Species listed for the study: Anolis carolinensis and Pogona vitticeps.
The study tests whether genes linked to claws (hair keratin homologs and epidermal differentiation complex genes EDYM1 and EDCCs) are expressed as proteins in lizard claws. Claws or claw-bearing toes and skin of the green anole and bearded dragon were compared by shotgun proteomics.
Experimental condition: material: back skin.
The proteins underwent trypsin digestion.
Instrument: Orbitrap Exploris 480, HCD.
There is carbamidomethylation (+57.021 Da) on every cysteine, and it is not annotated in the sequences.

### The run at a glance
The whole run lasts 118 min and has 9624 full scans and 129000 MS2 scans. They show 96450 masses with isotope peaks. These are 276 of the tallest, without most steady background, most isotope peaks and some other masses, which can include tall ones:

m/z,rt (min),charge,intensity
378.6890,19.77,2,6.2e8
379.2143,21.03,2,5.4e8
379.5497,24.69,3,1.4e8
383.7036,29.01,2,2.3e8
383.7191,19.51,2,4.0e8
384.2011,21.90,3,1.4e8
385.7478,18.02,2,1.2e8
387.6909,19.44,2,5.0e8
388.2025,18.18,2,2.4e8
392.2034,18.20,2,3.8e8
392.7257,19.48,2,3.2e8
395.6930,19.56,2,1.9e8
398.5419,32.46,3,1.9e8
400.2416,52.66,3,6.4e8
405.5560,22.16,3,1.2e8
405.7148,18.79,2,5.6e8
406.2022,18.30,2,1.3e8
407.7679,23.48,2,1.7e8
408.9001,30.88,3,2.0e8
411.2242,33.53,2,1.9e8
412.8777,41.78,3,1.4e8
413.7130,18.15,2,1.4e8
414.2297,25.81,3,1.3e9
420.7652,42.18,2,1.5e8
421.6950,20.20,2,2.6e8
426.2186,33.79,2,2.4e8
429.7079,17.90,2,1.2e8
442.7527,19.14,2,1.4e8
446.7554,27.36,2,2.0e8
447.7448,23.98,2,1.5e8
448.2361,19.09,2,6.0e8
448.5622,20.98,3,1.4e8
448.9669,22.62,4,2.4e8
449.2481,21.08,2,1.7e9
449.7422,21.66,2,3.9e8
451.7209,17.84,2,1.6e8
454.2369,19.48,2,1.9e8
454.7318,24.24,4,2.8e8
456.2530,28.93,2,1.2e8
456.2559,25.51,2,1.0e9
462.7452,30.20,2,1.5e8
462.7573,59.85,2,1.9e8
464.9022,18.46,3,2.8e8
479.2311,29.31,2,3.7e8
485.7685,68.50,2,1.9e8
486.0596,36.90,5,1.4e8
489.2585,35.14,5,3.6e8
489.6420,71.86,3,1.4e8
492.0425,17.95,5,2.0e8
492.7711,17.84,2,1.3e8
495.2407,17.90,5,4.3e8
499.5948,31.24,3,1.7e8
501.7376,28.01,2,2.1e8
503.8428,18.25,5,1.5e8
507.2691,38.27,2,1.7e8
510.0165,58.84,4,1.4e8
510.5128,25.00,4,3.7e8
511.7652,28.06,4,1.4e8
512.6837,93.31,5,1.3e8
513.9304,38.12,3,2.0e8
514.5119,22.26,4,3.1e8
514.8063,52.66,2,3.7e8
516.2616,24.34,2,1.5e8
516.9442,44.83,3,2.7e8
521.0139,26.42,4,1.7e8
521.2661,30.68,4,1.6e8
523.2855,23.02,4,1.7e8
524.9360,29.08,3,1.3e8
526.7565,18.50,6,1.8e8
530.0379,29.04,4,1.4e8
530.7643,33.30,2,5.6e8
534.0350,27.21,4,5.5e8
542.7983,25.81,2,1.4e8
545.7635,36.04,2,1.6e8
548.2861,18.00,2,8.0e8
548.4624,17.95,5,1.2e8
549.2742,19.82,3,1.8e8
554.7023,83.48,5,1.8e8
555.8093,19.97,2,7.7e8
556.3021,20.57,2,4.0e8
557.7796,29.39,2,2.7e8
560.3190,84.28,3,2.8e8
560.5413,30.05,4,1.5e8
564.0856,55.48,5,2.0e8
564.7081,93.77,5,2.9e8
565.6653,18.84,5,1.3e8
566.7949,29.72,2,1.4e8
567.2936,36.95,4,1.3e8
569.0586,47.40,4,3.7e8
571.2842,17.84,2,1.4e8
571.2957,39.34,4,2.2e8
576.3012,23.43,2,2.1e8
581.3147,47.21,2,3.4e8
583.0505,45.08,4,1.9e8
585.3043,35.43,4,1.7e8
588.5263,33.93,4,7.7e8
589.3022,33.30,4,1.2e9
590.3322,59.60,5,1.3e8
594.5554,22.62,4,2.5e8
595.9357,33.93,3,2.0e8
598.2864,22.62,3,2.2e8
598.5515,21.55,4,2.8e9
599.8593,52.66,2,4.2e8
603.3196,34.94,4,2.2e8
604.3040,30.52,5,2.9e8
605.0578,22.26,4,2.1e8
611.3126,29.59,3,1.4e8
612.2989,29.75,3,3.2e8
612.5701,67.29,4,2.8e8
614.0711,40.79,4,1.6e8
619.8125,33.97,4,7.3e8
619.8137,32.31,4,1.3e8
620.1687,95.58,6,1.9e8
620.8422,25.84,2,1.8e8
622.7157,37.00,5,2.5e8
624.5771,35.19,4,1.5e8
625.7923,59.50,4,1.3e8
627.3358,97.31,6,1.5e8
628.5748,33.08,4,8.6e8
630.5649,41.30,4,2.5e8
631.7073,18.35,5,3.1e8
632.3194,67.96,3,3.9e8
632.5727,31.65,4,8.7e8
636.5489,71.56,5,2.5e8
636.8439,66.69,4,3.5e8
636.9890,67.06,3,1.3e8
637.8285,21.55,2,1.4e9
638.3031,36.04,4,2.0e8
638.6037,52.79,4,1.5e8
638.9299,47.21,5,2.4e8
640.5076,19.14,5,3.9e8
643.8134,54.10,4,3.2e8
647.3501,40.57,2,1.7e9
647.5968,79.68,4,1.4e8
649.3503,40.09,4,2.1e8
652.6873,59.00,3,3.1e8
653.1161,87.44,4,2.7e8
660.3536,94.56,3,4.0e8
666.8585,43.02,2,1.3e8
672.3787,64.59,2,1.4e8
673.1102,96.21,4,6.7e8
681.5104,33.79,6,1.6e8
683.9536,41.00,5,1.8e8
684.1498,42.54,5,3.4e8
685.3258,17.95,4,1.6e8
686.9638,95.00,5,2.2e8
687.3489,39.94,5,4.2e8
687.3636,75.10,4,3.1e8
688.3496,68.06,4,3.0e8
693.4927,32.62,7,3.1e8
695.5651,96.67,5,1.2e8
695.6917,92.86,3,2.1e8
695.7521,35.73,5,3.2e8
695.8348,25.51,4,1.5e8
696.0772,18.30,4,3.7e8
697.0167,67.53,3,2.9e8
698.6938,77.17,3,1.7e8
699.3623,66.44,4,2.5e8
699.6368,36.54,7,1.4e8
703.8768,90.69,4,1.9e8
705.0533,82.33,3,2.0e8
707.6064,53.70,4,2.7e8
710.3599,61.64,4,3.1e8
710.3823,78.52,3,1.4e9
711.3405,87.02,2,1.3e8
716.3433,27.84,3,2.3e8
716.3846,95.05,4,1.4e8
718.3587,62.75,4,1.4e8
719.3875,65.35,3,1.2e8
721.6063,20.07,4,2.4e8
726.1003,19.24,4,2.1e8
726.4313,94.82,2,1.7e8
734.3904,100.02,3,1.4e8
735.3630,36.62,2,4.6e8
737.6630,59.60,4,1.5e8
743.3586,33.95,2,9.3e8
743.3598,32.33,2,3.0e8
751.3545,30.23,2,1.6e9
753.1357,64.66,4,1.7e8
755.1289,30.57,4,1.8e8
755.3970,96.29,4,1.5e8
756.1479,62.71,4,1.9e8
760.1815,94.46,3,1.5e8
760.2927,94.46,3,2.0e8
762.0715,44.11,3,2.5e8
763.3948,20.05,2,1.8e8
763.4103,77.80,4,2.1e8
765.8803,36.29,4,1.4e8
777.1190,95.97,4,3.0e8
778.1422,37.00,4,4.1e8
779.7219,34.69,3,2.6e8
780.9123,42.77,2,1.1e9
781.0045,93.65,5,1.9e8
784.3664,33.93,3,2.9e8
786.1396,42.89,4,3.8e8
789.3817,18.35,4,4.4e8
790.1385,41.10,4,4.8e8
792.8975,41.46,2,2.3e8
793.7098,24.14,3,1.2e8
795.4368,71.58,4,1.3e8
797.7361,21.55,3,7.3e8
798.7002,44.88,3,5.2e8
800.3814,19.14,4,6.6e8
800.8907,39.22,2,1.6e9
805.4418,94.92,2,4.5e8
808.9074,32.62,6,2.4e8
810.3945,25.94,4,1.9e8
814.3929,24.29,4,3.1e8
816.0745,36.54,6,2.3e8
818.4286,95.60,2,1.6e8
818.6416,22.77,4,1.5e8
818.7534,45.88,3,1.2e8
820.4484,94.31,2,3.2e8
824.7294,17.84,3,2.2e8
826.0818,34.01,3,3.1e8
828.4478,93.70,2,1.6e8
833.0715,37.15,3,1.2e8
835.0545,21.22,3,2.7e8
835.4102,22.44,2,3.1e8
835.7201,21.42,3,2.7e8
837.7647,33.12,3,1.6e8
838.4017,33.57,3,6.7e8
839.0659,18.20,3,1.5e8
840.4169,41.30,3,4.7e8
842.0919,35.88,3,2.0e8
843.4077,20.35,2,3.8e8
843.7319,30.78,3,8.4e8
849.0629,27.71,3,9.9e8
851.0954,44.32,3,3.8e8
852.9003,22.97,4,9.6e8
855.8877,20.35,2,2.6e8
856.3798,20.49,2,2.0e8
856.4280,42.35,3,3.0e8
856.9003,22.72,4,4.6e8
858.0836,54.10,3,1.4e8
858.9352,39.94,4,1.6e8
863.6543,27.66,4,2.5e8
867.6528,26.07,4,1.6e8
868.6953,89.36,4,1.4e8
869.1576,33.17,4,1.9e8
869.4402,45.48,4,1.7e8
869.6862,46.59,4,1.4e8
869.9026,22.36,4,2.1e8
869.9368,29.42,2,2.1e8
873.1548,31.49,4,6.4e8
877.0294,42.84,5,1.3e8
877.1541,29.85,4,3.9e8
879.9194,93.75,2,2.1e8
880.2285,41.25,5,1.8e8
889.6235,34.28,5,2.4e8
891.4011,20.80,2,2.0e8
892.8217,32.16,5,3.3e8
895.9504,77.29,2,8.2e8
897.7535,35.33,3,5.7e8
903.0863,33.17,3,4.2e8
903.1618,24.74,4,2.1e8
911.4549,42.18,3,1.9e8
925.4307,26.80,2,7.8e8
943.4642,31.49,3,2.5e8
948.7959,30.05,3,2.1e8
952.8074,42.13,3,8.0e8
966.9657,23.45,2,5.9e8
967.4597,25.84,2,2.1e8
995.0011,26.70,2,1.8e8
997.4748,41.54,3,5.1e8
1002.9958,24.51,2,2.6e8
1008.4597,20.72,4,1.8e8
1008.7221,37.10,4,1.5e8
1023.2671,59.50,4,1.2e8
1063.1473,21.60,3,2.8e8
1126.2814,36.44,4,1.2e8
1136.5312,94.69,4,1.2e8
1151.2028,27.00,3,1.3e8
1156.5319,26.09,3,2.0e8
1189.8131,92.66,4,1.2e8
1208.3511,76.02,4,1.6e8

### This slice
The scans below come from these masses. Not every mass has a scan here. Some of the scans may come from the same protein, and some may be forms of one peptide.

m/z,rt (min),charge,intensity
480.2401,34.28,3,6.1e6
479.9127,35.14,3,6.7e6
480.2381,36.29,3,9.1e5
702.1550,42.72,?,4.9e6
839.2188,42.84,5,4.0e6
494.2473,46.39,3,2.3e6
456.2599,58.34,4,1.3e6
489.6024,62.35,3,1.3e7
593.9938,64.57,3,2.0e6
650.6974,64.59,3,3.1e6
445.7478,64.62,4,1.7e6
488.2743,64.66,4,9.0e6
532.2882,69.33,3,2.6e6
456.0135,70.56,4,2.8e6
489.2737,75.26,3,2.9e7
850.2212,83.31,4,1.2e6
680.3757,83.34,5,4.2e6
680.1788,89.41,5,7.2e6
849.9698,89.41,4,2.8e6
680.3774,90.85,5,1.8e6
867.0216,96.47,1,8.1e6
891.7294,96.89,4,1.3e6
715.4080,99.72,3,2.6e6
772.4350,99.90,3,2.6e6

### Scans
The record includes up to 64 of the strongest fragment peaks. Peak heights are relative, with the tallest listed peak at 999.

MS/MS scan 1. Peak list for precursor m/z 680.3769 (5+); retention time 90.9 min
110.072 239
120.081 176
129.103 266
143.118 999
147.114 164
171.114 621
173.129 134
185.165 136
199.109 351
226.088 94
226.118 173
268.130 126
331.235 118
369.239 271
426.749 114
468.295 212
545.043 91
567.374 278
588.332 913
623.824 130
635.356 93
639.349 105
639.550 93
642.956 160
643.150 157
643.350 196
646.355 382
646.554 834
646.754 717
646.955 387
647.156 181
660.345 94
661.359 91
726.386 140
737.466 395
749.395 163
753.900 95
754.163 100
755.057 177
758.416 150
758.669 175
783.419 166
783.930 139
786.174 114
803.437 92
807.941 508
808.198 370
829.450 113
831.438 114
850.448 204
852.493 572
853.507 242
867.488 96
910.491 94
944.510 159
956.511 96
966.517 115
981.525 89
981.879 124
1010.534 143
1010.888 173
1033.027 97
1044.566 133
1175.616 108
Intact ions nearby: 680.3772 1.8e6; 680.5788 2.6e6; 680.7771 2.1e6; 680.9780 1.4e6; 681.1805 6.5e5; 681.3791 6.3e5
Identified fragments: 143.118 -> a2, 646.554 -> y30^5+i, 646.754 -> y30^5+2i, 171.114 -> b2, 852.493 -> y8, 737.466 -> y7, 646.955 -> y30^5+3i, 646.355 -> y30^5, 369.239 -> y7^2, 129.103 -> y1-H2O, 110.072 -> imm H, 468.295 -> y4, 147.114 -> y1, 944.510 -> b27^3, 1010.534 -> y28^3, 331.235 -> y3, 966.517 -> b18^2, 426.749 -> y8^2, 829.450 -> y23^3, 639.349 -> b12^2, 981.525 -> y27^3
Best candidate: GLPTSLTELHLDGNKINKLDADSLN(deam)GLVHLAK
Estimated confidence: 90%
Not ruled out: n/a
Protein: Decorin (DCN, A0A6J0S9P1)

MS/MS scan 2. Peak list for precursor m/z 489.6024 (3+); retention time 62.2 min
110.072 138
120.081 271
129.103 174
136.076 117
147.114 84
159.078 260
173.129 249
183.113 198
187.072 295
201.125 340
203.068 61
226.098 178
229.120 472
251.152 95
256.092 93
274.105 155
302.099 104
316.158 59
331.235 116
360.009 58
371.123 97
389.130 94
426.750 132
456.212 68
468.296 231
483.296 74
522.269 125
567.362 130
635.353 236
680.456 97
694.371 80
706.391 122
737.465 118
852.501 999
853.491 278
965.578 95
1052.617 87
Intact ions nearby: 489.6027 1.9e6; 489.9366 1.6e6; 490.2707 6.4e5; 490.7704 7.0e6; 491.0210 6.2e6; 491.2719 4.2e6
Against scan 1, the neutral mass is about 1931.06 Da lighter. Recurring here: that scan's y1, y3, y4, y7, y8 and y8^2.
Identified fragments: 852.501 -> y8, 229.120 -> b2, 201.125 -> a2, 187.072 -> int(DA), 159.078 -> int(DA-CO), 468.296 -> y4, 129.103 -> y1-H2O, 274.105 -> int(ADS), 110.072 -> imm H, 426.750 -> y8^2, 567.362 -> y5, 737.465 -> y7, 331.235 -> y3, 302.099 -> int(DAD), 680.456 -> y6, 251.152 -> int(HL), 965.578 -> y9, 389.130 -> int(DADS), 256.092 -> int(ADS-H2O), 1052.617 -> y10, 147.114 -> y1, 483.296 -> y9^2, 203.068 -> int(DS)
Best candidate: LDADSLN(deam)GLVHLAK
Estimated confidence: 99%
Not ruled out: n/a
Protein: Decorin (DCN, A0A6J0S9P1)

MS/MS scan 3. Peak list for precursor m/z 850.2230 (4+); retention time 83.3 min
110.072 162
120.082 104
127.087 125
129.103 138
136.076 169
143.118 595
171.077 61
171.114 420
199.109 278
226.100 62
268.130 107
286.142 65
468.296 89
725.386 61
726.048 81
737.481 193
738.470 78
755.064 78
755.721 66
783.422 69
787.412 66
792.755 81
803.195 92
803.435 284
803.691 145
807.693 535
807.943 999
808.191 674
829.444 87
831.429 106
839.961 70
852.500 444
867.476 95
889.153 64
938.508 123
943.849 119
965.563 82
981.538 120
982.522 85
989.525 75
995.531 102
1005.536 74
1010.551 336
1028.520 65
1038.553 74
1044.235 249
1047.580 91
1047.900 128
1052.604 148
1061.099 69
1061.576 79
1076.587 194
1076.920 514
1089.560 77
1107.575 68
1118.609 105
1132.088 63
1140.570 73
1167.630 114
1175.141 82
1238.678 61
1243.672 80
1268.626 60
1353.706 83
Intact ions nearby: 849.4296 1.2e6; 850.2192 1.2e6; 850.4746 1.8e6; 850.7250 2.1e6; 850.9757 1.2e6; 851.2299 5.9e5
The same neutral mass as scan 1, at another charge, but 8 min earlier. Recurring here: that scan's b2, y4, y7, y8, y23^3, y27^3 and y28^3.
Identified fragments: 807.943 -> y30^4+i, 808.191 -> y30^4+2i, 143.118 -> a2, 807.693 -> y30^4, 1076.920 -> y30^3+i, 852.500 -> y8, 171.114 -> b2, 1010.551 -> y28^3, 1044.235 -> y29^3, 1076.587 -> y30^3, 737.481 -> y7, 110.072 -> imm H, 1052.604 -> y10, 129.103 -> y1-H2O, 981.538 -> y27^3, 943.849 -> y26^3, 1167.630 -> y11, 268.130 -> int(PTS-H2O), 1118.609 -> y21^2, 468.296 -> y4, 829.444 -> y23^3, 1353.706 -> y13, 1175.141 -> y22^2, 965.563 -> y9, 1243.672 -> y23^2, 783.422 -> y29^4, 1061.099 -> y20^2, 1107.575 -> b21-NH3^2, 286.142 -> int(PTS), 725.386 -> y14-NH3^2, 1238.678 -> y12
Best candidate: GLPTSLTELHLDGNKINKLDADSLN(deam)GLVHLAK
Estimated confidence: 98%
Not ruled out: n/a
Protein: Decorin (DCN, A0A6J0S9P1)

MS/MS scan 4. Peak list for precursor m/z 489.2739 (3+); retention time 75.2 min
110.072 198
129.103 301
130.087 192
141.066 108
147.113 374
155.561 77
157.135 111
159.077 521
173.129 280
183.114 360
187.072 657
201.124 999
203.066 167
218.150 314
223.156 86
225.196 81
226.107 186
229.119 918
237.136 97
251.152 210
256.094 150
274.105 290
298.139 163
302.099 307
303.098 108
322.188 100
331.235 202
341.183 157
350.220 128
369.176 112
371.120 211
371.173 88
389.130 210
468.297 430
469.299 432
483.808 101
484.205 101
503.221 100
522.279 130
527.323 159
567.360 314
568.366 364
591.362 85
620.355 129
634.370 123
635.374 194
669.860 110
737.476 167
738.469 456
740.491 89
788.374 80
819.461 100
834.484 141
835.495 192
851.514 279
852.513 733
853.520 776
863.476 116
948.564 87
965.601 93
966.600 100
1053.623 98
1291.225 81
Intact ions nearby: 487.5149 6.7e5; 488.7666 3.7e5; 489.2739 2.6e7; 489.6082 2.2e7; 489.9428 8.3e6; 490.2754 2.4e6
Relative to scan 2, the neutral mass is about 0.99 Da lighter. Shared peaks include that scan's b2, y1, y3, y4, y5 and y7. Shifted by that mass: that scan's y8 to 851.514.
Identified fragments: 201.124 -> a2, 229.119 -> b2, 468.297 -> y4, 147.113 -> y1, 218.150 -> y2, 567.360 -> y5, 302.099 -> int(DAD), 129.103 -> y1-H2O, 274.105 -> int(ADS), 851.514 -> y8, 389.130 -> int(DADS), 331.235 -> y3, 110.072 -> imm H, 130.087 -> y1-NH3, 737.476 -> y7, 256.094 -> int(ADS-H2O), 834.484 -> y8-NH3, 350.220 -> int(LVH), 484.205 -> b5-H2O, 322.188 -> int(HLA)
Best candidate: LDADSLNGLVHLAK
Estimated confidence: 99%
Not ruled out: n/a
Protein: Decorin (DCN, A0A6J0S9P1)

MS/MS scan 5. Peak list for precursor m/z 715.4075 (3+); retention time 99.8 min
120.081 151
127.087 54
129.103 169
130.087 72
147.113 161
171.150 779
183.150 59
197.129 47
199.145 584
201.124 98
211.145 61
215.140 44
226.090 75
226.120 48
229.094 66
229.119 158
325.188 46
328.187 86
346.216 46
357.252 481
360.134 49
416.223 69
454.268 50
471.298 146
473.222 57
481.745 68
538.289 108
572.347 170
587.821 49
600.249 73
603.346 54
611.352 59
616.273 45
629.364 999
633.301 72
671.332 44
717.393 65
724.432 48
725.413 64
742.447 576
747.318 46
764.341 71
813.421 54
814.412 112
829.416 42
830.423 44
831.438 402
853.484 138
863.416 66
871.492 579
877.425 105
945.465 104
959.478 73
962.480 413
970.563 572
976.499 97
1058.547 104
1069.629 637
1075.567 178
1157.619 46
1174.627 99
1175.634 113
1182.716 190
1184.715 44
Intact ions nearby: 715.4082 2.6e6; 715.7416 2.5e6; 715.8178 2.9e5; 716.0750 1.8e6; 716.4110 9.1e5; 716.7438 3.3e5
Identified fragments: 629.364 -> y6, 171.150 -> a2, 1069.629 -> y10, 199.145 -> b2, 871.492 -> y8, 742.447 -> y7, 970.563 -> y9, 357.252 -> y3, 962.480 -> b9, 831.438 -> b8, 1182.716 -> y11, 1075.567 -> b10, 572.347 -> y5, 129.103 -> y1-H2O, 147.113 -> y1, 229.119 -> int(VE), 120.081 -> imm F, 471.298 -> y4, 853.484 -> y8-H2O, 1175.634 -> b11+i, 814.412 -> b8-NH3, 1058.547 -> b10-NH3, 945.465 -> b9-NH3, 1174.627 -> b11, 201.124 -> int(VE-CO), 328.187 -> int(VVE), 130.087 -> y1-NH3, 229.094 -> int(NN), 717.393 -> b7, 725.413 -> y7-NH3, 211.145 -> int(PL), 611.352 -> y6-H2O, 183.150 -> int(PL-CO), 473.222 -> int(LNNM), 813.421 -> b8-H2O, 603.346 -> b6, 454.268 -> y4-NH3, 360.134 -> int(NNM), 724.432 -> y7-H2O, 325.188 -> int(NPL), 1157.619 -> b11-NH3, 346.216 -> b3
Best candidate: VVFSGLNNMIVVELGTNPLK
Estimated confidence: 90%
Not ruled out: n/a
Protein: Decorin (DCN, A0A6J0S9P1)

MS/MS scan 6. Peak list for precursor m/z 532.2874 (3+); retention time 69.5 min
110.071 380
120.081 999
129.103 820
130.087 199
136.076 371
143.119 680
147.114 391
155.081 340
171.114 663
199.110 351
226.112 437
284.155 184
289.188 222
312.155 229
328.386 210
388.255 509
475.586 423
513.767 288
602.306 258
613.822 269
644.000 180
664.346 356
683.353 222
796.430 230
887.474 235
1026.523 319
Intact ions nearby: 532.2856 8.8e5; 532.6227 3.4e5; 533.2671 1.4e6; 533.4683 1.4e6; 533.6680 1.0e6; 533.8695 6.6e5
Identified fragments: 129.103 -> y1-H2O, 143.119 -> a2, 171.114 -> b2, 475.586 -> y13^3, 147.114 -> y1, 110.071 -> imm H, 664.346 -> y12^2, 199.110 -> int(PT), 1026.523 -> y9, 513.767 -> y9^2, 613.822 -> y11^2, 796.430 -> y7, 683.353 -> y6, 130.087 -> y1-NH3
Best candidate: GLPTSLTELHLDGNK
Estimated confidence: 99%
Not ruled out: n/a
Protein: Decorin (DCN, A0A6J0S9P1)

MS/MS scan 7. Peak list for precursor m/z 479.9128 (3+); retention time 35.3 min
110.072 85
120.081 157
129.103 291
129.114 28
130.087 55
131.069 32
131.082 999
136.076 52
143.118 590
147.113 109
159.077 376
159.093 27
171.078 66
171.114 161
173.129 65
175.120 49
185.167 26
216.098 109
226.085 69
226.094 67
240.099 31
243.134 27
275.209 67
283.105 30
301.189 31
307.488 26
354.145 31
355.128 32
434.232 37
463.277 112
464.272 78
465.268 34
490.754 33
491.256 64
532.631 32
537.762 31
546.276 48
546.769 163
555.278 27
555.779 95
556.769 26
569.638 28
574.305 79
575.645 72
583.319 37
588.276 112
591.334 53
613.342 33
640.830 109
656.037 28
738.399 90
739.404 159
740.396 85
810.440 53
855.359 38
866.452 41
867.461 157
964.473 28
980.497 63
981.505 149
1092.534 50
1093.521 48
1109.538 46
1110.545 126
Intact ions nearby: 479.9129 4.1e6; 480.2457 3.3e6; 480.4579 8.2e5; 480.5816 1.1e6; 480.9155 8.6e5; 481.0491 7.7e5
Identified fragments: 131.082 -> a2, 143.118 -> int(GI-CO), 159.077 -> b2, 129.103 -> y1-H2O, 546.769 -> y10-NH3^2, 171.114 -> int(GI), 120.081 -> imm F, 463.277 -> y4, 147.113 -> y1, 216.098 -> b3, 738.399 -> y6, 574.305 -> y5-NH3, 275.209 -> y2, 980.497 -> y9, 130.087 -> y1-NH3, 591.334 -> y5, 1092.534 -> y10-NH3, 546.276 -> y10-H2O^2, 1109.538 -> y10, 866.452 -> y8, 490.754 -> y9^2, 243.134 -> int(IE), 555.278 -> y10^2
Best candidate: SAGIENGAFQGMKK
Estimated confidence: 99%
Not ruled out: n/a
Protein: Decorin (DCN, A0A6J0S9P1)

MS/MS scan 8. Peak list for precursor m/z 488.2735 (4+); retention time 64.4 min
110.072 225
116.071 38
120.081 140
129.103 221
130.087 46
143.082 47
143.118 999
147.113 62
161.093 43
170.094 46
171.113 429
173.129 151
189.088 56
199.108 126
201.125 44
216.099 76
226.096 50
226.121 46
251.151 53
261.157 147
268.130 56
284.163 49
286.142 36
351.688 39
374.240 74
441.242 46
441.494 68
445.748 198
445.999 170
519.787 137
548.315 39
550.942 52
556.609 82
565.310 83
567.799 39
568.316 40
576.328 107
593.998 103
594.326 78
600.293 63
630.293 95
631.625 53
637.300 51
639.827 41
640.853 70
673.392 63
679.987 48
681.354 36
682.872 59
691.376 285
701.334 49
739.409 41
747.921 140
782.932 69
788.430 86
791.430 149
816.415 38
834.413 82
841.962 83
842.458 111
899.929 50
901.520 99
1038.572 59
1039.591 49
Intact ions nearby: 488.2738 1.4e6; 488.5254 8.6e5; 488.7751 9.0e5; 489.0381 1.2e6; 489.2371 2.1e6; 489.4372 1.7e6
Relative to scan 6, this peptide measures about 355.22 Da heavier. Recurring here: scan 6's b2 and y1. Shifted by that mass, divided by the ion's charge: that scan's y6 to 1038.572 (y9 here), y9^2 to 691.376 (y12^2 here), y11^2 to 791.430 (y14^2 here), y12^2 to 841.962 (y15^2 here), y13^3 to 593.998 (y16^3 here).
Identified fragments: 143.118 -> a2, 171.113 -> b2, 691.376 -> y12^2, 110.072 -> imm H, 129.103 -> y1-H2O, 445.748 -> y16^4, 445.999 -> y16^4+i, 173.129 -> int(SL-CO), 791.430 -> y14^2, 261.157 -> y2, 747.921 -> y13^2, 519.787 -> y9^2, 199.108 -> int(PT), 842.458 -> y15^2+i, 576.328 -> y10^2, 593.998 -> y16^3, 901.520 -> y8, 788.430 -> y7, 841.962 -> y15^2, 374.240 -> y3, 640.853 -> y11^2, 147.113 -> y1, 1038.572 -> y9, 268.130 -> int(PTS-H2O), 189.088 -> int(TS), 251.151 -> int(LH), 130.087 -> y1-NH3, 201.125 -> int(SL), 161.093 -> int(TS-CO), 739.409 -> y13-NH3^2, 286.142 -> int(PTS)
Best candidate: GLPTSLTELHLDGNKINK
Estimated confidence: 99%
Not ruled out: n/a
Protein: Decorin (DCN, A0A6J0S9P1)

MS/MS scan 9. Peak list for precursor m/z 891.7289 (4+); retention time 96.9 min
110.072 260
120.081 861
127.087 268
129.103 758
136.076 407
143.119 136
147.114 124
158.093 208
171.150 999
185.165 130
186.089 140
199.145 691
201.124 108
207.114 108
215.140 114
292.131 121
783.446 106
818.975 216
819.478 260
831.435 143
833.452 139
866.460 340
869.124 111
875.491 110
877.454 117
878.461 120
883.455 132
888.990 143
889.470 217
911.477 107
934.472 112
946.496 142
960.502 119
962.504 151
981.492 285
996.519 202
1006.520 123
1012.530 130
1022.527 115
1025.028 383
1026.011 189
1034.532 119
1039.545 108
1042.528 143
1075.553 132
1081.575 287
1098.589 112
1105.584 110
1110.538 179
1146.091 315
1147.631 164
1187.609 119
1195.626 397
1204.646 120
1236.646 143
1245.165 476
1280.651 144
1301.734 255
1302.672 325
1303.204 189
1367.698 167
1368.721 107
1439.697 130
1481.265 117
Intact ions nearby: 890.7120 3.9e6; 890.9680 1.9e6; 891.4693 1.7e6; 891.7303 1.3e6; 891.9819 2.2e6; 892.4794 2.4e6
Relative to scan 5, this peptide measures about 1419.69 Da heavier. Recurring here: scan 5's b2, b8, b10 and y1.
Identified fragments: 171.150 -> a2, 120.081 -> imm F, 129.103 -> y1-H2O, 199.145 -> b2, 1245.165 -> y24^2, 1195.626 -> y23^2, 1025.028 -> y20^2, 866.460 -> y8, 1146.091 -> y22^2, 1081.575 -> y21^2, 981.492 -> y9, 158.093 -> int(QG-CO), 996.519 -> y19^2, 1110.538 -> y10, 1280.651 -> y12, 831.435 -> b8, 1236.646 -> y24-NH3^2, 186.089 -> int(QG), 1075.553 -> b10, 147.114 -> y1, 292.131 -> int(FSG), 1481.265 -> y28^2, 1098.589 -> b21-NH3^2
Best candidate: VVFSGLNNMIVVELGTNPLKSAGIEN(deam)GAFQGMKK
Estimated confidence: 90%
Not ruled out: n/a
Protein: Decorin (DCN, A0A6J0S9P1)

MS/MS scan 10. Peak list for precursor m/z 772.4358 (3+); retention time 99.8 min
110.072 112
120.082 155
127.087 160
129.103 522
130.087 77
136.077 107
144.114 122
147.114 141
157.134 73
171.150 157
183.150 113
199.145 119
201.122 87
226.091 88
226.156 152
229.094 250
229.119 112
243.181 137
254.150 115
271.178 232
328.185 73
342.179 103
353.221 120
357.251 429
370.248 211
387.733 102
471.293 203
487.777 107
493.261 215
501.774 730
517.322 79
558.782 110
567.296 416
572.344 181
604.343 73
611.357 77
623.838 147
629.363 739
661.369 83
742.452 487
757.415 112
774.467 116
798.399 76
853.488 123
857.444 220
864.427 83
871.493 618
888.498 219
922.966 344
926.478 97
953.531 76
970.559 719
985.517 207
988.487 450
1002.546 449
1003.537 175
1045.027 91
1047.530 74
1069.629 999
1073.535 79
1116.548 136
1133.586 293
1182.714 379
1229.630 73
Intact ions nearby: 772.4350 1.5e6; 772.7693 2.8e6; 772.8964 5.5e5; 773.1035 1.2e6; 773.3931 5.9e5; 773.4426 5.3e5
Identified fragments: 1069.629 -> y10, 629.363 -> y6, 501.774 -> b9^2, 970.559 -> y9, 871.493 -> y8, 129.103 -> y1-H2O, 742.452 -> y7, 1002.546 -> b9, 357.251 -> y3, 567.296 -> b10^2, 1182.714 -> y11, 1133.586 -> b10, 229.094 -> int(NN), 271.178 -> b2, 888.498 -> b8, 493.261 -> b9-NH3^2, 370.248 -> b3, 985.517 -> b9-NH3, 471.293 -> y4, 572.344 -> y5, 127.087 -> b2-H2O^2, 171.150 -> int(VV-CO), 120.082 -> imm F, 623.838 -> b11^2, 147.114 -> y1, 243.181 -> a2, 1116.548 -> b10-NH3, 853.488 -> y8-H2O, 144.114 -> a1, 353.221 -> b3-NH3, 199.145 -> int(VV), 254.150 -> b2-NH3, 229.119 -> int(VE), 558.782 -> b10-NH3^2, 342.179 -> int(LNN), 387.733 -> b7^2, 201.122 -> int(VE-CO), 661.369 -> b6, 517.322 -> b4, 130.087 -> y1-NH3, 611.357 -> y6-H2O, 953.531 -> y9-NH3, 1229.630 -> b11-NH3, 604.343 -> b5
Best candidate: (carb)-KVVFSGLNNMIVVELGTNPLK
Estimated confidence: 45%
Not ruled out: K(carb)VVFSGLNNMIVVELGTNPLK [40%]; something else [15%]
Protein: Decorin (DCN, A0A6J0S9P1)

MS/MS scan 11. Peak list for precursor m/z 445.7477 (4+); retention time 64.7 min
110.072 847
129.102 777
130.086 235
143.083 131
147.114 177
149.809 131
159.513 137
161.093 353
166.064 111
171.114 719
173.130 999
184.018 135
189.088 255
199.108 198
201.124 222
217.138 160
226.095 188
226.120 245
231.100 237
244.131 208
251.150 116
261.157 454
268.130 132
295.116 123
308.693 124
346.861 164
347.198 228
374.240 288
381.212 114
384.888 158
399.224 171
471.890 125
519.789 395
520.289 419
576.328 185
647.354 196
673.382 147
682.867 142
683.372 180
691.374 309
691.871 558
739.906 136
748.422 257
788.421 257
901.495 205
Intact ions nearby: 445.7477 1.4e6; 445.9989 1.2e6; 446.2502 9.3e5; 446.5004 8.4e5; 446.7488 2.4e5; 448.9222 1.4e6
Relative to scan 8, the neutral mass is about 170.10 Da lighter. The peaks in common include scan 8's y1, y2, y3, y7, y9^2, y10^2 and y12^2.
Identified fragments: 173.130 -> int(SL-CO), 110.072 -> imm H, 129.102 -> y1-H2O, 171.114 -> a2, 261.157 -> y2, 520.289 -> y9^2+i, 519.789 -> y9^2, 161.093 -> int(TS-CO), 691.374 -> y12^2, 374.240 -> y3, 788.421 -> y7, 189.088 -> int(TS), 130.086 -> y1-NH3, 201.124 -> int(SL), 244.131 -> y2-NH3, 199.108 -> b2, 576.328 -> y10^2, 683.372 -> y12-NH3^2+i, 147.114 -> y1, 399.224 -> b4, 346.861 -> y9^3, 682.867 -> y12-NH3^2, 268.130 -> b3-H2O, 308.693 -> y5^2, 251.150 -> int(LH), 381.212 -> b4-H2O
Best candidate: PTSLTELHLDGNKINK
Estimated confidence: 99%
Not ruled out: n/a
Protein: Decorin (DCN, A0A6J0S9P1)

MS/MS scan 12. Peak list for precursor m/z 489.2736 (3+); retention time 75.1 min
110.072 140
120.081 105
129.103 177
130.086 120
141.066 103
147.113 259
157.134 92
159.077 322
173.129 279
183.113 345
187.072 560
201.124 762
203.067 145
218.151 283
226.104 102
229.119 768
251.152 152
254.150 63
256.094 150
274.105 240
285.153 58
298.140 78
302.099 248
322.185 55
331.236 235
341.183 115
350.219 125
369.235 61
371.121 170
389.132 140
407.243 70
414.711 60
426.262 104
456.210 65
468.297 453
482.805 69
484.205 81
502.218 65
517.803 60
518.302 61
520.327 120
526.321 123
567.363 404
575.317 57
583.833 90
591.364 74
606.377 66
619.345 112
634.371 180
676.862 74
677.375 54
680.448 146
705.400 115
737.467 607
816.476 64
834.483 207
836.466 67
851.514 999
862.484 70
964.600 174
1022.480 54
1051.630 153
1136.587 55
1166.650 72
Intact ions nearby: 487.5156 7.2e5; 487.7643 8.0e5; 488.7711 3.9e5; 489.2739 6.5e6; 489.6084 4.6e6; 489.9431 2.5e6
The same precursor as scan 4 and at about the same time. Shared peaks include scan 4's b2, y1, y2, y3, y4, y5, y7 and y8.
Identified fragments: 851.514 -> y8, 229.119 -> b2, 201.124 -> a2, 737.467 -> y7, 187.072 -> int(DA), 468.297 -> y4, 567.363 -> y5, 159.077 -> int(DA-CO), 218.151 -> y2, 147.113 -> y1, 302.099 -> int(DAD), 274.105 -> int(ADS), 331.236 -> y3, 834.483 -> y8-NH3, 129.103 -> y1-H2O, 964.600 -> y9, 1051.630 -> y10, 251.152 -> int(HL), 256.094 -> int(ADS-H2O), 680.448 -> y6, 203.067 -> int(DS), 110.072 -> imm H, 389.132 -> int(DADS), 350.219 -> int(LVH), 526.321 -> y10^2, 130.086 -> y1-NH3, 619.345 -> y12^2, 426.262 -> y8^2, 583.833 -> y11^2, 484.205 -> b5-H2O, 676.862 -> y13^2, 1166.650 -> y11, 407.243 -> int(GLVH), 482.805 -> y9^2, 502.218 -> b5, 369.235 -> y7^2, 518.302 -> y10-NH3^2+i, 517.803 -> y10-NH3^2, 575.317 -> y11-NH3^2
Best candidate: LDADSLNGLVHLAK
Estimated confidence: 99%
Not ruled out: n/a
Protein: Decorin (DCN, A0A6J0S9P1)

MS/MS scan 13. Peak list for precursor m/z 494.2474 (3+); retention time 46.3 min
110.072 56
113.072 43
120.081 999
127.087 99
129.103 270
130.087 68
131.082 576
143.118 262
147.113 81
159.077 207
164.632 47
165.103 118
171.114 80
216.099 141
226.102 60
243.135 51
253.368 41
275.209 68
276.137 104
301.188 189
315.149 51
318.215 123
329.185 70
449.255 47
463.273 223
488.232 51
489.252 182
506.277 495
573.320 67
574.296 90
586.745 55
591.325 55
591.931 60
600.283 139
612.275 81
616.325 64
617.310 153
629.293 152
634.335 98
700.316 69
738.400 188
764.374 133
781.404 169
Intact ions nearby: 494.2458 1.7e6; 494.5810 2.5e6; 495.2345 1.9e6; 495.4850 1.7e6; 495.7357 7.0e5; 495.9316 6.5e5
Relative to scan 7, the neutral mass is about 43.00 Da heavier. Recurring here: that scan's b2, b3 and y1. Moved by the same mass: scan 7's y2 to 318.215, y4 to 506.277, y5 to 634.335, y6 to 781.404.
Identified fragments: 120.081 -> imm F, 131.082 -> a2, 506.277 -> y4, 129.103 -> y1-H2O, 143.118 -> int(GI-CO), 159.077 -> b2, 301.188 -> y2-NH3, 489.252 -> y4-NH3, 781.404 -> y6, 617.310 -> y5-NH3, 629.293 -> b7, 216.099 -> b3, 764.374 -> y6-NH3, 318.215 -> y2, 276.137 -> int(FQ), 634.335 -> y5, 147.113 -> y1, 171.114 -> int(GI), 329.185 -> b4, 130.087 -> y1-NH3, 488.232 -> int(QGMK(carb)), 243.135 -> int(IE), 449.255 -> y3
Best candidate: SAGIENGAFQGMK(carb)K
Estimated confidence: 90%
Not ruled out: n/a
Protein: Decorin (DCN, A0A6J0S9P1)

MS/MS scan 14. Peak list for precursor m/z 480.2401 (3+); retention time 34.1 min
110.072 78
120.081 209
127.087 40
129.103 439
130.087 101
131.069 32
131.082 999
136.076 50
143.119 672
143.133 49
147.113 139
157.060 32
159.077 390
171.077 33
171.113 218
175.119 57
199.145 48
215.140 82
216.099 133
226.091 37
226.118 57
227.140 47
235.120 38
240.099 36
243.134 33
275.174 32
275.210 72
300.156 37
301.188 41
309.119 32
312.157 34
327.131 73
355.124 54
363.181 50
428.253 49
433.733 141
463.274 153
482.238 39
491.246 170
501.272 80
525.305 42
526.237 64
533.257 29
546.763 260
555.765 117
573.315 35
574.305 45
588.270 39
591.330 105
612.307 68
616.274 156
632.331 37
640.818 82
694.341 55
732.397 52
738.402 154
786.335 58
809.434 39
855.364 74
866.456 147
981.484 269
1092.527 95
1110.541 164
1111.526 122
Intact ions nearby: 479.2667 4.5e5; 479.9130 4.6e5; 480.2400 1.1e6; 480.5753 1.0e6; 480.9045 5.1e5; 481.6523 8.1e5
Compared with scan 7, this peptide measures about 0.98 Da heavier. The peaks in common include that scan's b2, b3, y1, y2, y4, y5, y6 and y8. Moved by the same mass, divided by the ion's charge: that scan's y9 to 981.484, y9^2 to 491.246, y10 to 1110.541, y10^2 to 555.765.
Identified fragments: 131.082 -> a2, 143.119 -> int(GI-CO), 129.103 -> y1-H2O, 159.077 -> b2, 981.484 -> y9, 546.763 -> y10-H2O^2, 171.113 -> int(GI), 120.081 -> imm F, 491.246 -> y9^2, 1110.541 -> y10, 738.402 -> y6, 463.274 -> y4, 866.456 -> y8, 433.733 -> y8^2, 147.113 -> y1, 216.099 -> b3, 555.765 -> y10^2, 591.330 -> y5, 130.087 -> y1-NH3, 1092.527 -> y10-H2O, 215.140 -> int(IE-CO), 640.818 -> y12^2, 275.210 -> y2, 612.307 -> y11^2, 574.305 -> y5-NH3, 809.434 -> y7, 300.156 -> int(GIE), 243.134 -> int(IE)
Best candidate: SAGIEN(deam)GAFQGMKK
Estimated confidence: 99%
Not ruled out: n/a
Protein: Decorin (DCN, A0A6J0S9P1)

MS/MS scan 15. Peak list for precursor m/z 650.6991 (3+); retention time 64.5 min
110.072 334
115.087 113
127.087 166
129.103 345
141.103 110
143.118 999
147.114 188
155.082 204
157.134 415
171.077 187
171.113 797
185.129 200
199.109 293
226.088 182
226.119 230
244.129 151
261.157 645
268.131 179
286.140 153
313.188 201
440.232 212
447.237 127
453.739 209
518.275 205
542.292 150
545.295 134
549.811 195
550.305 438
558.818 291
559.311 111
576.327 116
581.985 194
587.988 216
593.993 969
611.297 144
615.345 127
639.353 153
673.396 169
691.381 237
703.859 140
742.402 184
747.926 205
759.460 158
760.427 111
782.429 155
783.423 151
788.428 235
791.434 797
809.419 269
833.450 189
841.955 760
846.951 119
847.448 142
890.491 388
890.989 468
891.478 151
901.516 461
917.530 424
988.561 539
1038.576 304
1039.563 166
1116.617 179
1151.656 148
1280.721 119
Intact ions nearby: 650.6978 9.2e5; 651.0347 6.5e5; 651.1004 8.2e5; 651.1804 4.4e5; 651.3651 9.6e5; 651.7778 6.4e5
Same neutral mass as scan 8, at another charge and at about the same time. Shared peaks include scan 8's y8, y9, y10^2, y12^2, y13^2, y14^2, y15^2 and y16^3.
Identified fragments: 143.118 -> a2, 593.993 -> y16^3, 171.113 -> b2, 791.434 -> y14^2, 841.955 -> y15^2, 261.157 -> y2, 890.989 -> y16^2+i, 901.516 -> y8, 890.491 -> y16^2, 129.103 -> y1-H2O, 110.072 -> imm H, 1038.576 -> y9, 199.109 -> int(PT), 691.381 -> y12^2, 788.428 -> y7, 747.926 -> y13^2, 833.450 -> y15-NH3^2, 147.114 -> y1, 268.131 -> int(PTS-H2O), 673.396 -> y6, 782.429 -> y14-H2O^2, 286.140 -> int(PTS), 639.353 -> b12^2, 244.129 -> y2-NH3, 1151.656 -> y10, 1280.721 -> y11, 576.327 -> y10^2
Best candidate: GLPTSLTELHLDGNKINK
Estimated confidence: 99%
Not ruled out: n/a
Protein: Decorin (DCN, A0A6J0S9P1)

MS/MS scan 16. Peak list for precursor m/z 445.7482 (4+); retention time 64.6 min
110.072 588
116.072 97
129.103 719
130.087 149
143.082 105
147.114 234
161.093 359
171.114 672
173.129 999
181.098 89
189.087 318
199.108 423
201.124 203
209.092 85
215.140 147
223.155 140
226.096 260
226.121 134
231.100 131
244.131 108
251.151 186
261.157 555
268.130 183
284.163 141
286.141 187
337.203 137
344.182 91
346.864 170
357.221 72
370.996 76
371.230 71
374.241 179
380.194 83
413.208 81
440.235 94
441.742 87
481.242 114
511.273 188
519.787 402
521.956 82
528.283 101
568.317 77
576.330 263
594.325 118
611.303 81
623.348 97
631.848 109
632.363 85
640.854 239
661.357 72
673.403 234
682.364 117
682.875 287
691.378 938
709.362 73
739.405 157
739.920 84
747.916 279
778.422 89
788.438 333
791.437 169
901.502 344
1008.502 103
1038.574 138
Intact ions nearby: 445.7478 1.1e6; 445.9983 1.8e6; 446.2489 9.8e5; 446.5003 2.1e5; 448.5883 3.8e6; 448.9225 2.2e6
The same precursor as scan 11 and at about the same time. The peaks in common include that scan's y1, y2, y3, y7, y9^2, y9^3, y10^2 and y12^2.
Identified fragments: 173.129 -> int(SL-CO), 691.378 -> y12^2, 129.103 -> y1-H2O, 171.114 -> a2, 110.072 -> imm H, 261.157 -> y2, 199.108 -> b2, 519.787 -> y9^2, 161.093 -> int(TS-CO), 901.502 -> y8, 788.438 -> y7, 189.087 -> int(TS), 682.875 -> y12-NH3^2, 747.916 -> y13^2, 576.330 -> y10^2, 640.854 -> y11^2, 673.403 -> y6, 147.114 -> y1, 201.124 -> int(SL), 511.273 -> y9-NH3^2, 286.141 -> b3, 251.151 -> int(LH), 268.130 -> b3-H2O, 374.241 -> y3, 346.864 -> y9^3, 791.437 -> y14^2, 739.405 -> y13-NH3^2, 130.087 -> y1-NH3, 215.140 -> int(LT), 223.155 -> int(LH-CO), 1038.574 -> y9, 337.203 -> y6^2, 231.100 -> int(TE), 682.364 -> y12-H2O^2, 481.242 -> int(TELH), 631.848 -> y11-H2O^2, 244.131 -> y2-NH3, 440.235 -> b8^2, 344.182 -> int(LTE), 181.098 -> b2-H2O, 380.194 -> int(ELH), 611.303 -> b6-H2O
Best candidate: PTSLTELHLDGNKINK
Estimated confidence: 99%
Not ruled out: n/a
Protein: Decorin (DCN, A0A6J0S9P1)

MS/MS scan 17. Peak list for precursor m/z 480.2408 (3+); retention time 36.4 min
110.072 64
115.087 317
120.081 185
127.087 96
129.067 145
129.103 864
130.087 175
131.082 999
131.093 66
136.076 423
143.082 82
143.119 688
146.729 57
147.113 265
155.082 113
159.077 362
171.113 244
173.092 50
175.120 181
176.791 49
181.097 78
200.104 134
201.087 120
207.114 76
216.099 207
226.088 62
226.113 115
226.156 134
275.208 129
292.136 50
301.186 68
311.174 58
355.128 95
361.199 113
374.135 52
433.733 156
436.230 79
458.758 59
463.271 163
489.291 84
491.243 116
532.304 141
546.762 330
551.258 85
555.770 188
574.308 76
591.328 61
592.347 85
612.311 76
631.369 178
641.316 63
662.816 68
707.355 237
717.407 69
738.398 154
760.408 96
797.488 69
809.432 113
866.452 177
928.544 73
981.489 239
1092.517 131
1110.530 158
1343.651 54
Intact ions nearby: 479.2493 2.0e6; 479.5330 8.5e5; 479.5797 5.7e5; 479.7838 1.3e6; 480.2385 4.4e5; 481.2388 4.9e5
The same precursor as scan 14, but 2 min later. Shared peaks include scan 14's y7, y8, y8^2, y9, y9^2, y10, y10^2 and y11^2.
Identified fragments: 131.082 -> a2, 129.103 -> y1-H2O, 143.119 -> int(GI-CO), 159.077 -> b2, 546.762 -> y10-H2O^2, 147.113 -> y1, 171.113 -> int(GI), 981.489 -> y9, 216.099 -> b3, 555.770 -> y10^2, 120.081 -> imm F, 866.452 -> y8, 130.087 -> y1-NH3, 463.271 -> y4, 1110.530 -> y10, 433.733 -> y8^2, 738.398 -> y6, 129.067 -> int(AG), 1092.517 -> y10-H2O, 275.208 -> y2, 491.243 -> y9^2, 809.432 -> y7, 612.311 -> y11^2, 574.308 -> y5-NH3, 591.328 -> y5, 311.174 -> b4-H2O
Best candidate: SAGIEN(deam)GAFQGMKK
Estimated confidence: 99%
Not ruled out: n/a
Protein: Decorin (DCN, A0A6J0S9P1)

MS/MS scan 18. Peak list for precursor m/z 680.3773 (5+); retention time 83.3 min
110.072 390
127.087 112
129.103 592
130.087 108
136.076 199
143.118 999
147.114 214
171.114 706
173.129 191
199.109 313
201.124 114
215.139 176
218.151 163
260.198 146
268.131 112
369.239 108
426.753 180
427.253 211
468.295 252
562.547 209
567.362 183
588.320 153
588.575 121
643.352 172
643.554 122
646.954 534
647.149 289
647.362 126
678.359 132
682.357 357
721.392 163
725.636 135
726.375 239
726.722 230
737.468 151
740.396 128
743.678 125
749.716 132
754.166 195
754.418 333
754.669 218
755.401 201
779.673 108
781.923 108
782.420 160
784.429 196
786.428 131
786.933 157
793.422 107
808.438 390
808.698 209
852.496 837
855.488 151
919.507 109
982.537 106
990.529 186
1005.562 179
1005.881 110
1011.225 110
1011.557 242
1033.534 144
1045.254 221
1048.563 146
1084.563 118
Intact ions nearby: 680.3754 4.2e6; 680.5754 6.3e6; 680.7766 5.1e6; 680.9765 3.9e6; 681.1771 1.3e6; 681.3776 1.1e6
Same precursor as scan 1, but 8 min earlier. Shared peaks include scan 1's b2, y1, y4, y7, y7^2, y8 and y8^2.
Identified fragments: 143.118 -> a2, 852.496 -> y8, 171.114 -> b2, 129.103 -> y1-H2O, 110.072 -> imm H, 468.295 -> y4, 147.114 -> y1, 567.362 -> y5, 426.753 -> y8^2, 218.151 -> y2, 737.468 -> y7, 201.124 -> y2-NH3, 369.239 -> y7^2, 130.087 -> y1-NH3
Best candidate: GLPTSLTELHLDGNKINKLDADSLN(deam)GLVHLAK
Estimated confidence: 60%
Not ruled out: something else [40%]
Protein: Decorin (DCN, A0A6J0S9P1), if the peptide is right

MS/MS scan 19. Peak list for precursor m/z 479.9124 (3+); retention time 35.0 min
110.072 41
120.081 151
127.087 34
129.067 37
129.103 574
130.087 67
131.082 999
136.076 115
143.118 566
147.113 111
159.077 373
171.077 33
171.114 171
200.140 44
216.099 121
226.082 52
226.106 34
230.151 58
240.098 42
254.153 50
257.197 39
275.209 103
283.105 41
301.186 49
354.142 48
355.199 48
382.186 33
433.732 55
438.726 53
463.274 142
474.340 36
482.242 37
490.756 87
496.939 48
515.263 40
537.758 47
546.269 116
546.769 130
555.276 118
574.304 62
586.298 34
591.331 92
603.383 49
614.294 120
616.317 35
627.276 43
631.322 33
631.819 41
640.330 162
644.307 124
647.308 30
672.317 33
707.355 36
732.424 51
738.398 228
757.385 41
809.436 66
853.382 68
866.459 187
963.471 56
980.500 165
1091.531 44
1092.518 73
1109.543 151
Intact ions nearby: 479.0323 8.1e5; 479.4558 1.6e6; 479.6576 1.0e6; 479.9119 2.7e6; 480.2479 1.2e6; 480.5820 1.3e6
The same precursor as scan 7 and at about the same time. The peaks in common include scan 7's y4, y5, y6, y8, y9, y9^2, y10 and y10^2.
Identified fragments: 131.082 -> a2, 129.103 -> y1-H2O, 143.118 -> int(GI-CO), 159.077 -> b2, 738.398 -> y6, 866.459 -> y8, 171.114 -> int(GI), 980.500 -> y9, 640.330 -> y12^2, 120.081 -> imm F, 1109.543 -> y10, 463.274 -> y4, 546.769 -> y10-NH3^2, 216.099 -> b3, 555.276 -> y10^2, 546.269 -> y10-H2O^2, 147.113 -> y1, 275.209 -> y2, 591.331 -> y5, 490.756 -> y9^2, 1092.518 -> y10-NH3, 130.087 -> y1-NH3, 809.436 -> y7, 574.304 -> y5-NH3, 963.471 -> y9-NH3, 433.732 -> y8^2, 1091.531 -> y10-H2O, 631.819 -> y12-NH3^2, 257.197 -> y2-H2O, 482.242 -> y9-NH3^2, 129.067 -> int(AG), 631.322 -> y12-H2O^2
Best candidate: SAGIENGAFQGMKK
Estimated confidence: 99%
Not ruled out: n/a
Protein: Decorin (DCN, A0A6J0S9P1)

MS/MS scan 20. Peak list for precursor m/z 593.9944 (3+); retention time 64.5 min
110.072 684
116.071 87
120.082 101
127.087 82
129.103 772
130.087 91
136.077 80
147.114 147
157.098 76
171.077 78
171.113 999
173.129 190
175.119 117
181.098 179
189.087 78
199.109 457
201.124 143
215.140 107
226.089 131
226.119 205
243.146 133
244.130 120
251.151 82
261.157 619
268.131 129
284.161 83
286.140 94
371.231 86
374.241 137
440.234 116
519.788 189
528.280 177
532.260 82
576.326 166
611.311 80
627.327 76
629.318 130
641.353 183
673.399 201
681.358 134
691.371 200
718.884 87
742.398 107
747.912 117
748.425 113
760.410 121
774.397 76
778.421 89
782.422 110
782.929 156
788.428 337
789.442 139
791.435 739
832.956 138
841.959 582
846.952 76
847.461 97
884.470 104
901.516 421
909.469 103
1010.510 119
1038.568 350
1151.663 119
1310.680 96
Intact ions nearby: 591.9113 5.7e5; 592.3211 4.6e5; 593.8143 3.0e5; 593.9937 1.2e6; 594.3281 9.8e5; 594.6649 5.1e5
Same neutral mass as scan 11, at another charge and at about the same time. Shared peaks include that scan's b2, y1, y2, y3, y7, y9^2, y10^2 and y12^2.
Identified fragments: 171.113 -> a2, 129.103 -> y1-H2O, 791.435 -> y14^2, 110.072 -> imm H, 261.157 -> y2, 841.959 -> y15^2, 199.109 -> b2, 901.516 -> y8, 1038.568 -> y9, 788.428 -> y7, 673.399 -> y6, 691.371 -> y12^2, 173.129 -> int(SL-CO), 519.788 -> y9^2, 181.098 -> b2-H2O, 576.326 -> y10^2, 782.929 -> y14-NH3^2, 147.114 -> y1, 201.124 -> int(SL), 832.956 -> y15-H2O^2, 374.241 -> y3, 243.146 -> y2-H2O, 629.318 -> b6, 268.131 -> b3-H2O, 760.410 -> b14^2, 244.130 -> y2-NH3, 1151.663 -> y10, 747.912 -> y13^2, 440.234 -> b8^2, 782.422 -> y14-H2O^2, 742.398 -> b7, 215.140 -> int(LT), 286.140 -> b3, 130.087 -> y1-NH3, 251.151 -> int(LH), 611.311 -> b6-H2O, 171.077 -> int(TS-H2O), 189.087 -> int(TS)
Best candidate: PTSLTELHLDGNKINK
Estimated confidence: 99%
Not ruled out: n/a
Protein: Decorin (DCN, A0A6J0S9P1)

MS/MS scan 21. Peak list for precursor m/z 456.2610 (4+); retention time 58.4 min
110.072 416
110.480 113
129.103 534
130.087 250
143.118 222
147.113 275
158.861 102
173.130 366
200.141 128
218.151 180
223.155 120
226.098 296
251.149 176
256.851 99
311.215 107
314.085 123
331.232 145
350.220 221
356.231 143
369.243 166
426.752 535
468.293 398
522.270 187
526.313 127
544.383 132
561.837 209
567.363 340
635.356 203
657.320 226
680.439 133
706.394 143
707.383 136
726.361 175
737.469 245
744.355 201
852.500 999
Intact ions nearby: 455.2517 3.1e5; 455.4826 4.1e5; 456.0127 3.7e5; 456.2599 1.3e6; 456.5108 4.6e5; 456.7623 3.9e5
Relative to scan 2, this peptide measures about 355.23 Da heavier. The peaks in common include scan 2's y1, y3, y4, y5, y6, y7, y8 and y8^2.
Identified fragments: 852.500 -> y8, 426.752 -> y8^2, 129.103 -> y1-H2O, 110.072 -> imm H, 468.293 -> y4, 567.363 -> y5, 147.113 -> y1, 130.087 -> y1-NH3, 737.469 -> y7, 350.220 -> int(LVH), 218.151 -> y2, 251.149 -> int(HL), 369.243 -> y7^2, 331.232 -> y3, 356.231 -> b3, 680.439 -> y6, 200.141 -> a2, 223.155 -> int(HL-CO)
Best candidate: INKLDADSLN(deam)GLVHLAK
Estimated confidence: 90%
Not ruled out: n/a
Protein: Decorin (DCN, A0A6J0S9P1)

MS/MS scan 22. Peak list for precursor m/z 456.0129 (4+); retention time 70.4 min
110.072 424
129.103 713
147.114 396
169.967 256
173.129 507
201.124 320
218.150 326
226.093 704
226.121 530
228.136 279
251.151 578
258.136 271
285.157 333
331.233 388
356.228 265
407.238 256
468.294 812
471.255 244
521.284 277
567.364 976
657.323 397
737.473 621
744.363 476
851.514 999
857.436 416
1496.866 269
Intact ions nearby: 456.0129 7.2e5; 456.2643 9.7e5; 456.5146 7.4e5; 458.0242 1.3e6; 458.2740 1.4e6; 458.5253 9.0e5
Compared with scan 21, the neutral mass is about 0.99 Da lighter. The peaks in common include that scan's b3, y1, y2, y3, y4, y5 and y7. Shifted by that mass: that scan's y8 to 851.514.
Identified fragments: 851.514 -> y8, 567.364 -> y5, 468.294 -> y4, 129.103 -> y1-H2O, 737.473 -> y7, 251.151 -> int(HL), 110.072 -> imm H, 857.436 -> b8, 147.114 -> y1, 331.233 -> y3, 285.157 -> int(LNG), 218.150 -> y2, 201.124 -> y2-NH3, 228.136 -> b2, 356.228 -> b3, 471.255 -> int(NKLD)
Best candidate: INKLDADSLNGLVHLAK
Estimated confidence: 99%
Not ruled out: n/a
Protein: Decorin (DCN, A0A6J0S9P1)

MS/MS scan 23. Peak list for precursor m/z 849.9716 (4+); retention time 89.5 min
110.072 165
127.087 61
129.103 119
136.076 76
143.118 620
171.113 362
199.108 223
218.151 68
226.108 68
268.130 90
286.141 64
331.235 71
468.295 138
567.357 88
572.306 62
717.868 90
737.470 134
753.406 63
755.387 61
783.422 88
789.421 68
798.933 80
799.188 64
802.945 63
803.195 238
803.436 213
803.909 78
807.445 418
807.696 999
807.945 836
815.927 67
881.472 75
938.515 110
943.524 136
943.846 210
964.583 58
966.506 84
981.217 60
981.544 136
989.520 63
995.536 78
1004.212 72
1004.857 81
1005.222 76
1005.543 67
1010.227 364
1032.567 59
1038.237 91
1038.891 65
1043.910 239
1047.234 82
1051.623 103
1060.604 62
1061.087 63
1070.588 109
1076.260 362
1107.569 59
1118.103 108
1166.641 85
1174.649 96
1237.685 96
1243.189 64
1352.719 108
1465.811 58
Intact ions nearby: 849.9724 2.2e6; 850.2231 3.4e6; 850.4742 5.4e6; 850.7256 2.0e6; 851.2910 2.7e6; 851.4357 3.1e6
Against scan 1, this peptide measures about 0.99 Da lighter. Recurring here: scan 1's b2, y3, y4 and y7. Shifted by that mass, divided by the ion's charge: scan 1's y27^3 to 981.217, y28^3 to 1010.227.
Identified fragments: 807.696 -> y30^4+i, 807.945 -> y30^4+2i, 143.118 -> a2, 807.445 -> y30^4, 1010.227 -> y28^3, 1076.260 -> y30^3, 171.113 -> b2, 1043.910 -> y29^3, 110.072 -> imm H, 468.295 -> y4, 981.544 -> y27^3+i, 943.524 -> y26^3, 737.470 -> y7, 129.103 -> y1-H2O, 1118.103 -> y21^2, 1352.719 -> y13, 1051.623 -> y10, 1174.649 -> y22^2, 1237.685 -> y12, 268.130 -> int(PTS-H2O), 567.357 -> y5, 783.422 -> y22^3, 1166.641 -> y11, 331.235 -> y3, 218.151 -> y2, 286.141 -> int(PTS), 1243.189 -> y23^2, 1060.604 -> y20^2, 981.217 -> y27^3, 1465.811 -> y14, 964.583 -> y9
Best candidate: GLPTSLTELHLDGNKINKLDADSLNGLVHLAK
Estimated confidence: 99%
Not ruled out: n/a
Protein: Decorin (DCN, A0A6J0S9P1)

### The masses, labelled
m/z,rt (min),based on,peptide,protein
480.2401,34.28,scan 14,SAGIEN(deam)GAFQGMKK,DCN
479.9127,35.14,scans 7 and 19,SAGIENGAFQGMKK,DCN
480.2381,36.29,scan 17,SAGIEN(deam)GAFQGMKK,DCN
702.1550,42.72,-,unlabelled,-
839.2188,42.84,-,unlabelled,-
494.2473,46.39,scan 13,SAGIENGAFQGMK(carb)K,DCN
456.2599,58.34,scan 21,INKLDADSLN(deam)GLVHLAK,DCN
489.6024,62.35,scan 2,LDADSLN(deam)GLVHLAK,DCN
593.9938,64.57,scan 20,PTSLTELHLDGNKINK,DCN
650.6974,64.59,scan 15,GLPTSLTELHLDGNKINK,DCN
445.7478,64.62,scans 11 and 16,PTSLTELHLDGNKINK,DCN
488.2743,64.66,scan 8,GLPTSLTELHLDGNKINK,DCN
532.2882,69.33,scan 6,GLPTSLTELHLDGNK,DCN
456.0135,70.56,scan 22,INKLDADSLNGLVHLAK,DCN
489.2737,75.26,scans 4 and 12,LDADSLNGLVHLAK,DCN
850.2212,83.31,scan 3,GLPTSLTELHLDGNKINKLDADSLN(deam)GLVHLAK,DCN
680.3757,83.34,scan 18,GLPTSLTELHLDGNKINKLDADSLN(deam)GLVHLAK (uncertain),"DCN, if the peptide is right"
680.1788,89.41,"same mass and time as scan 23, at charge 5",GLPTSLTELHLDGNKINKLDADSLNGLVHLAK,DCN
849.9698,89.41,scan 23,GLPTSLTELHLDGNKINKLDADSLNGLVHLAK,DCN
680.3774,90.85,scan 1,GLPTSLTELHLDGNKINKLDADSLN(deam)GLVHLAK,DCN
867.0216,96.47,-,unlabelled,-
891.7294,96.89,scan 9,VVFSGLNNMIVVELGTNPLKSAGIEN(deam)GAFQGMKK,DCN
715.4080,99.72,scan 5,VVFSGLNNMIVVELGTNPLK,DCN
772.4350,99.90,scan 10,(carb)-KVVFSGLNNMIVVELGTNPLK (site uncertain),DCN

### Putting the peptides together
- Scans 1, 2, 3, 4, 5, 6, 7, 8, 9, 10, 11, 12, 13, 14, 15, 16, 17, 19, 20, 21, 22 and 23: 10 peptides of Decorin (DCN, A0A6J0S9P1). These scans cover residues 165-199 and 216-247 of its 357 residues. Scan 18 may belong here too.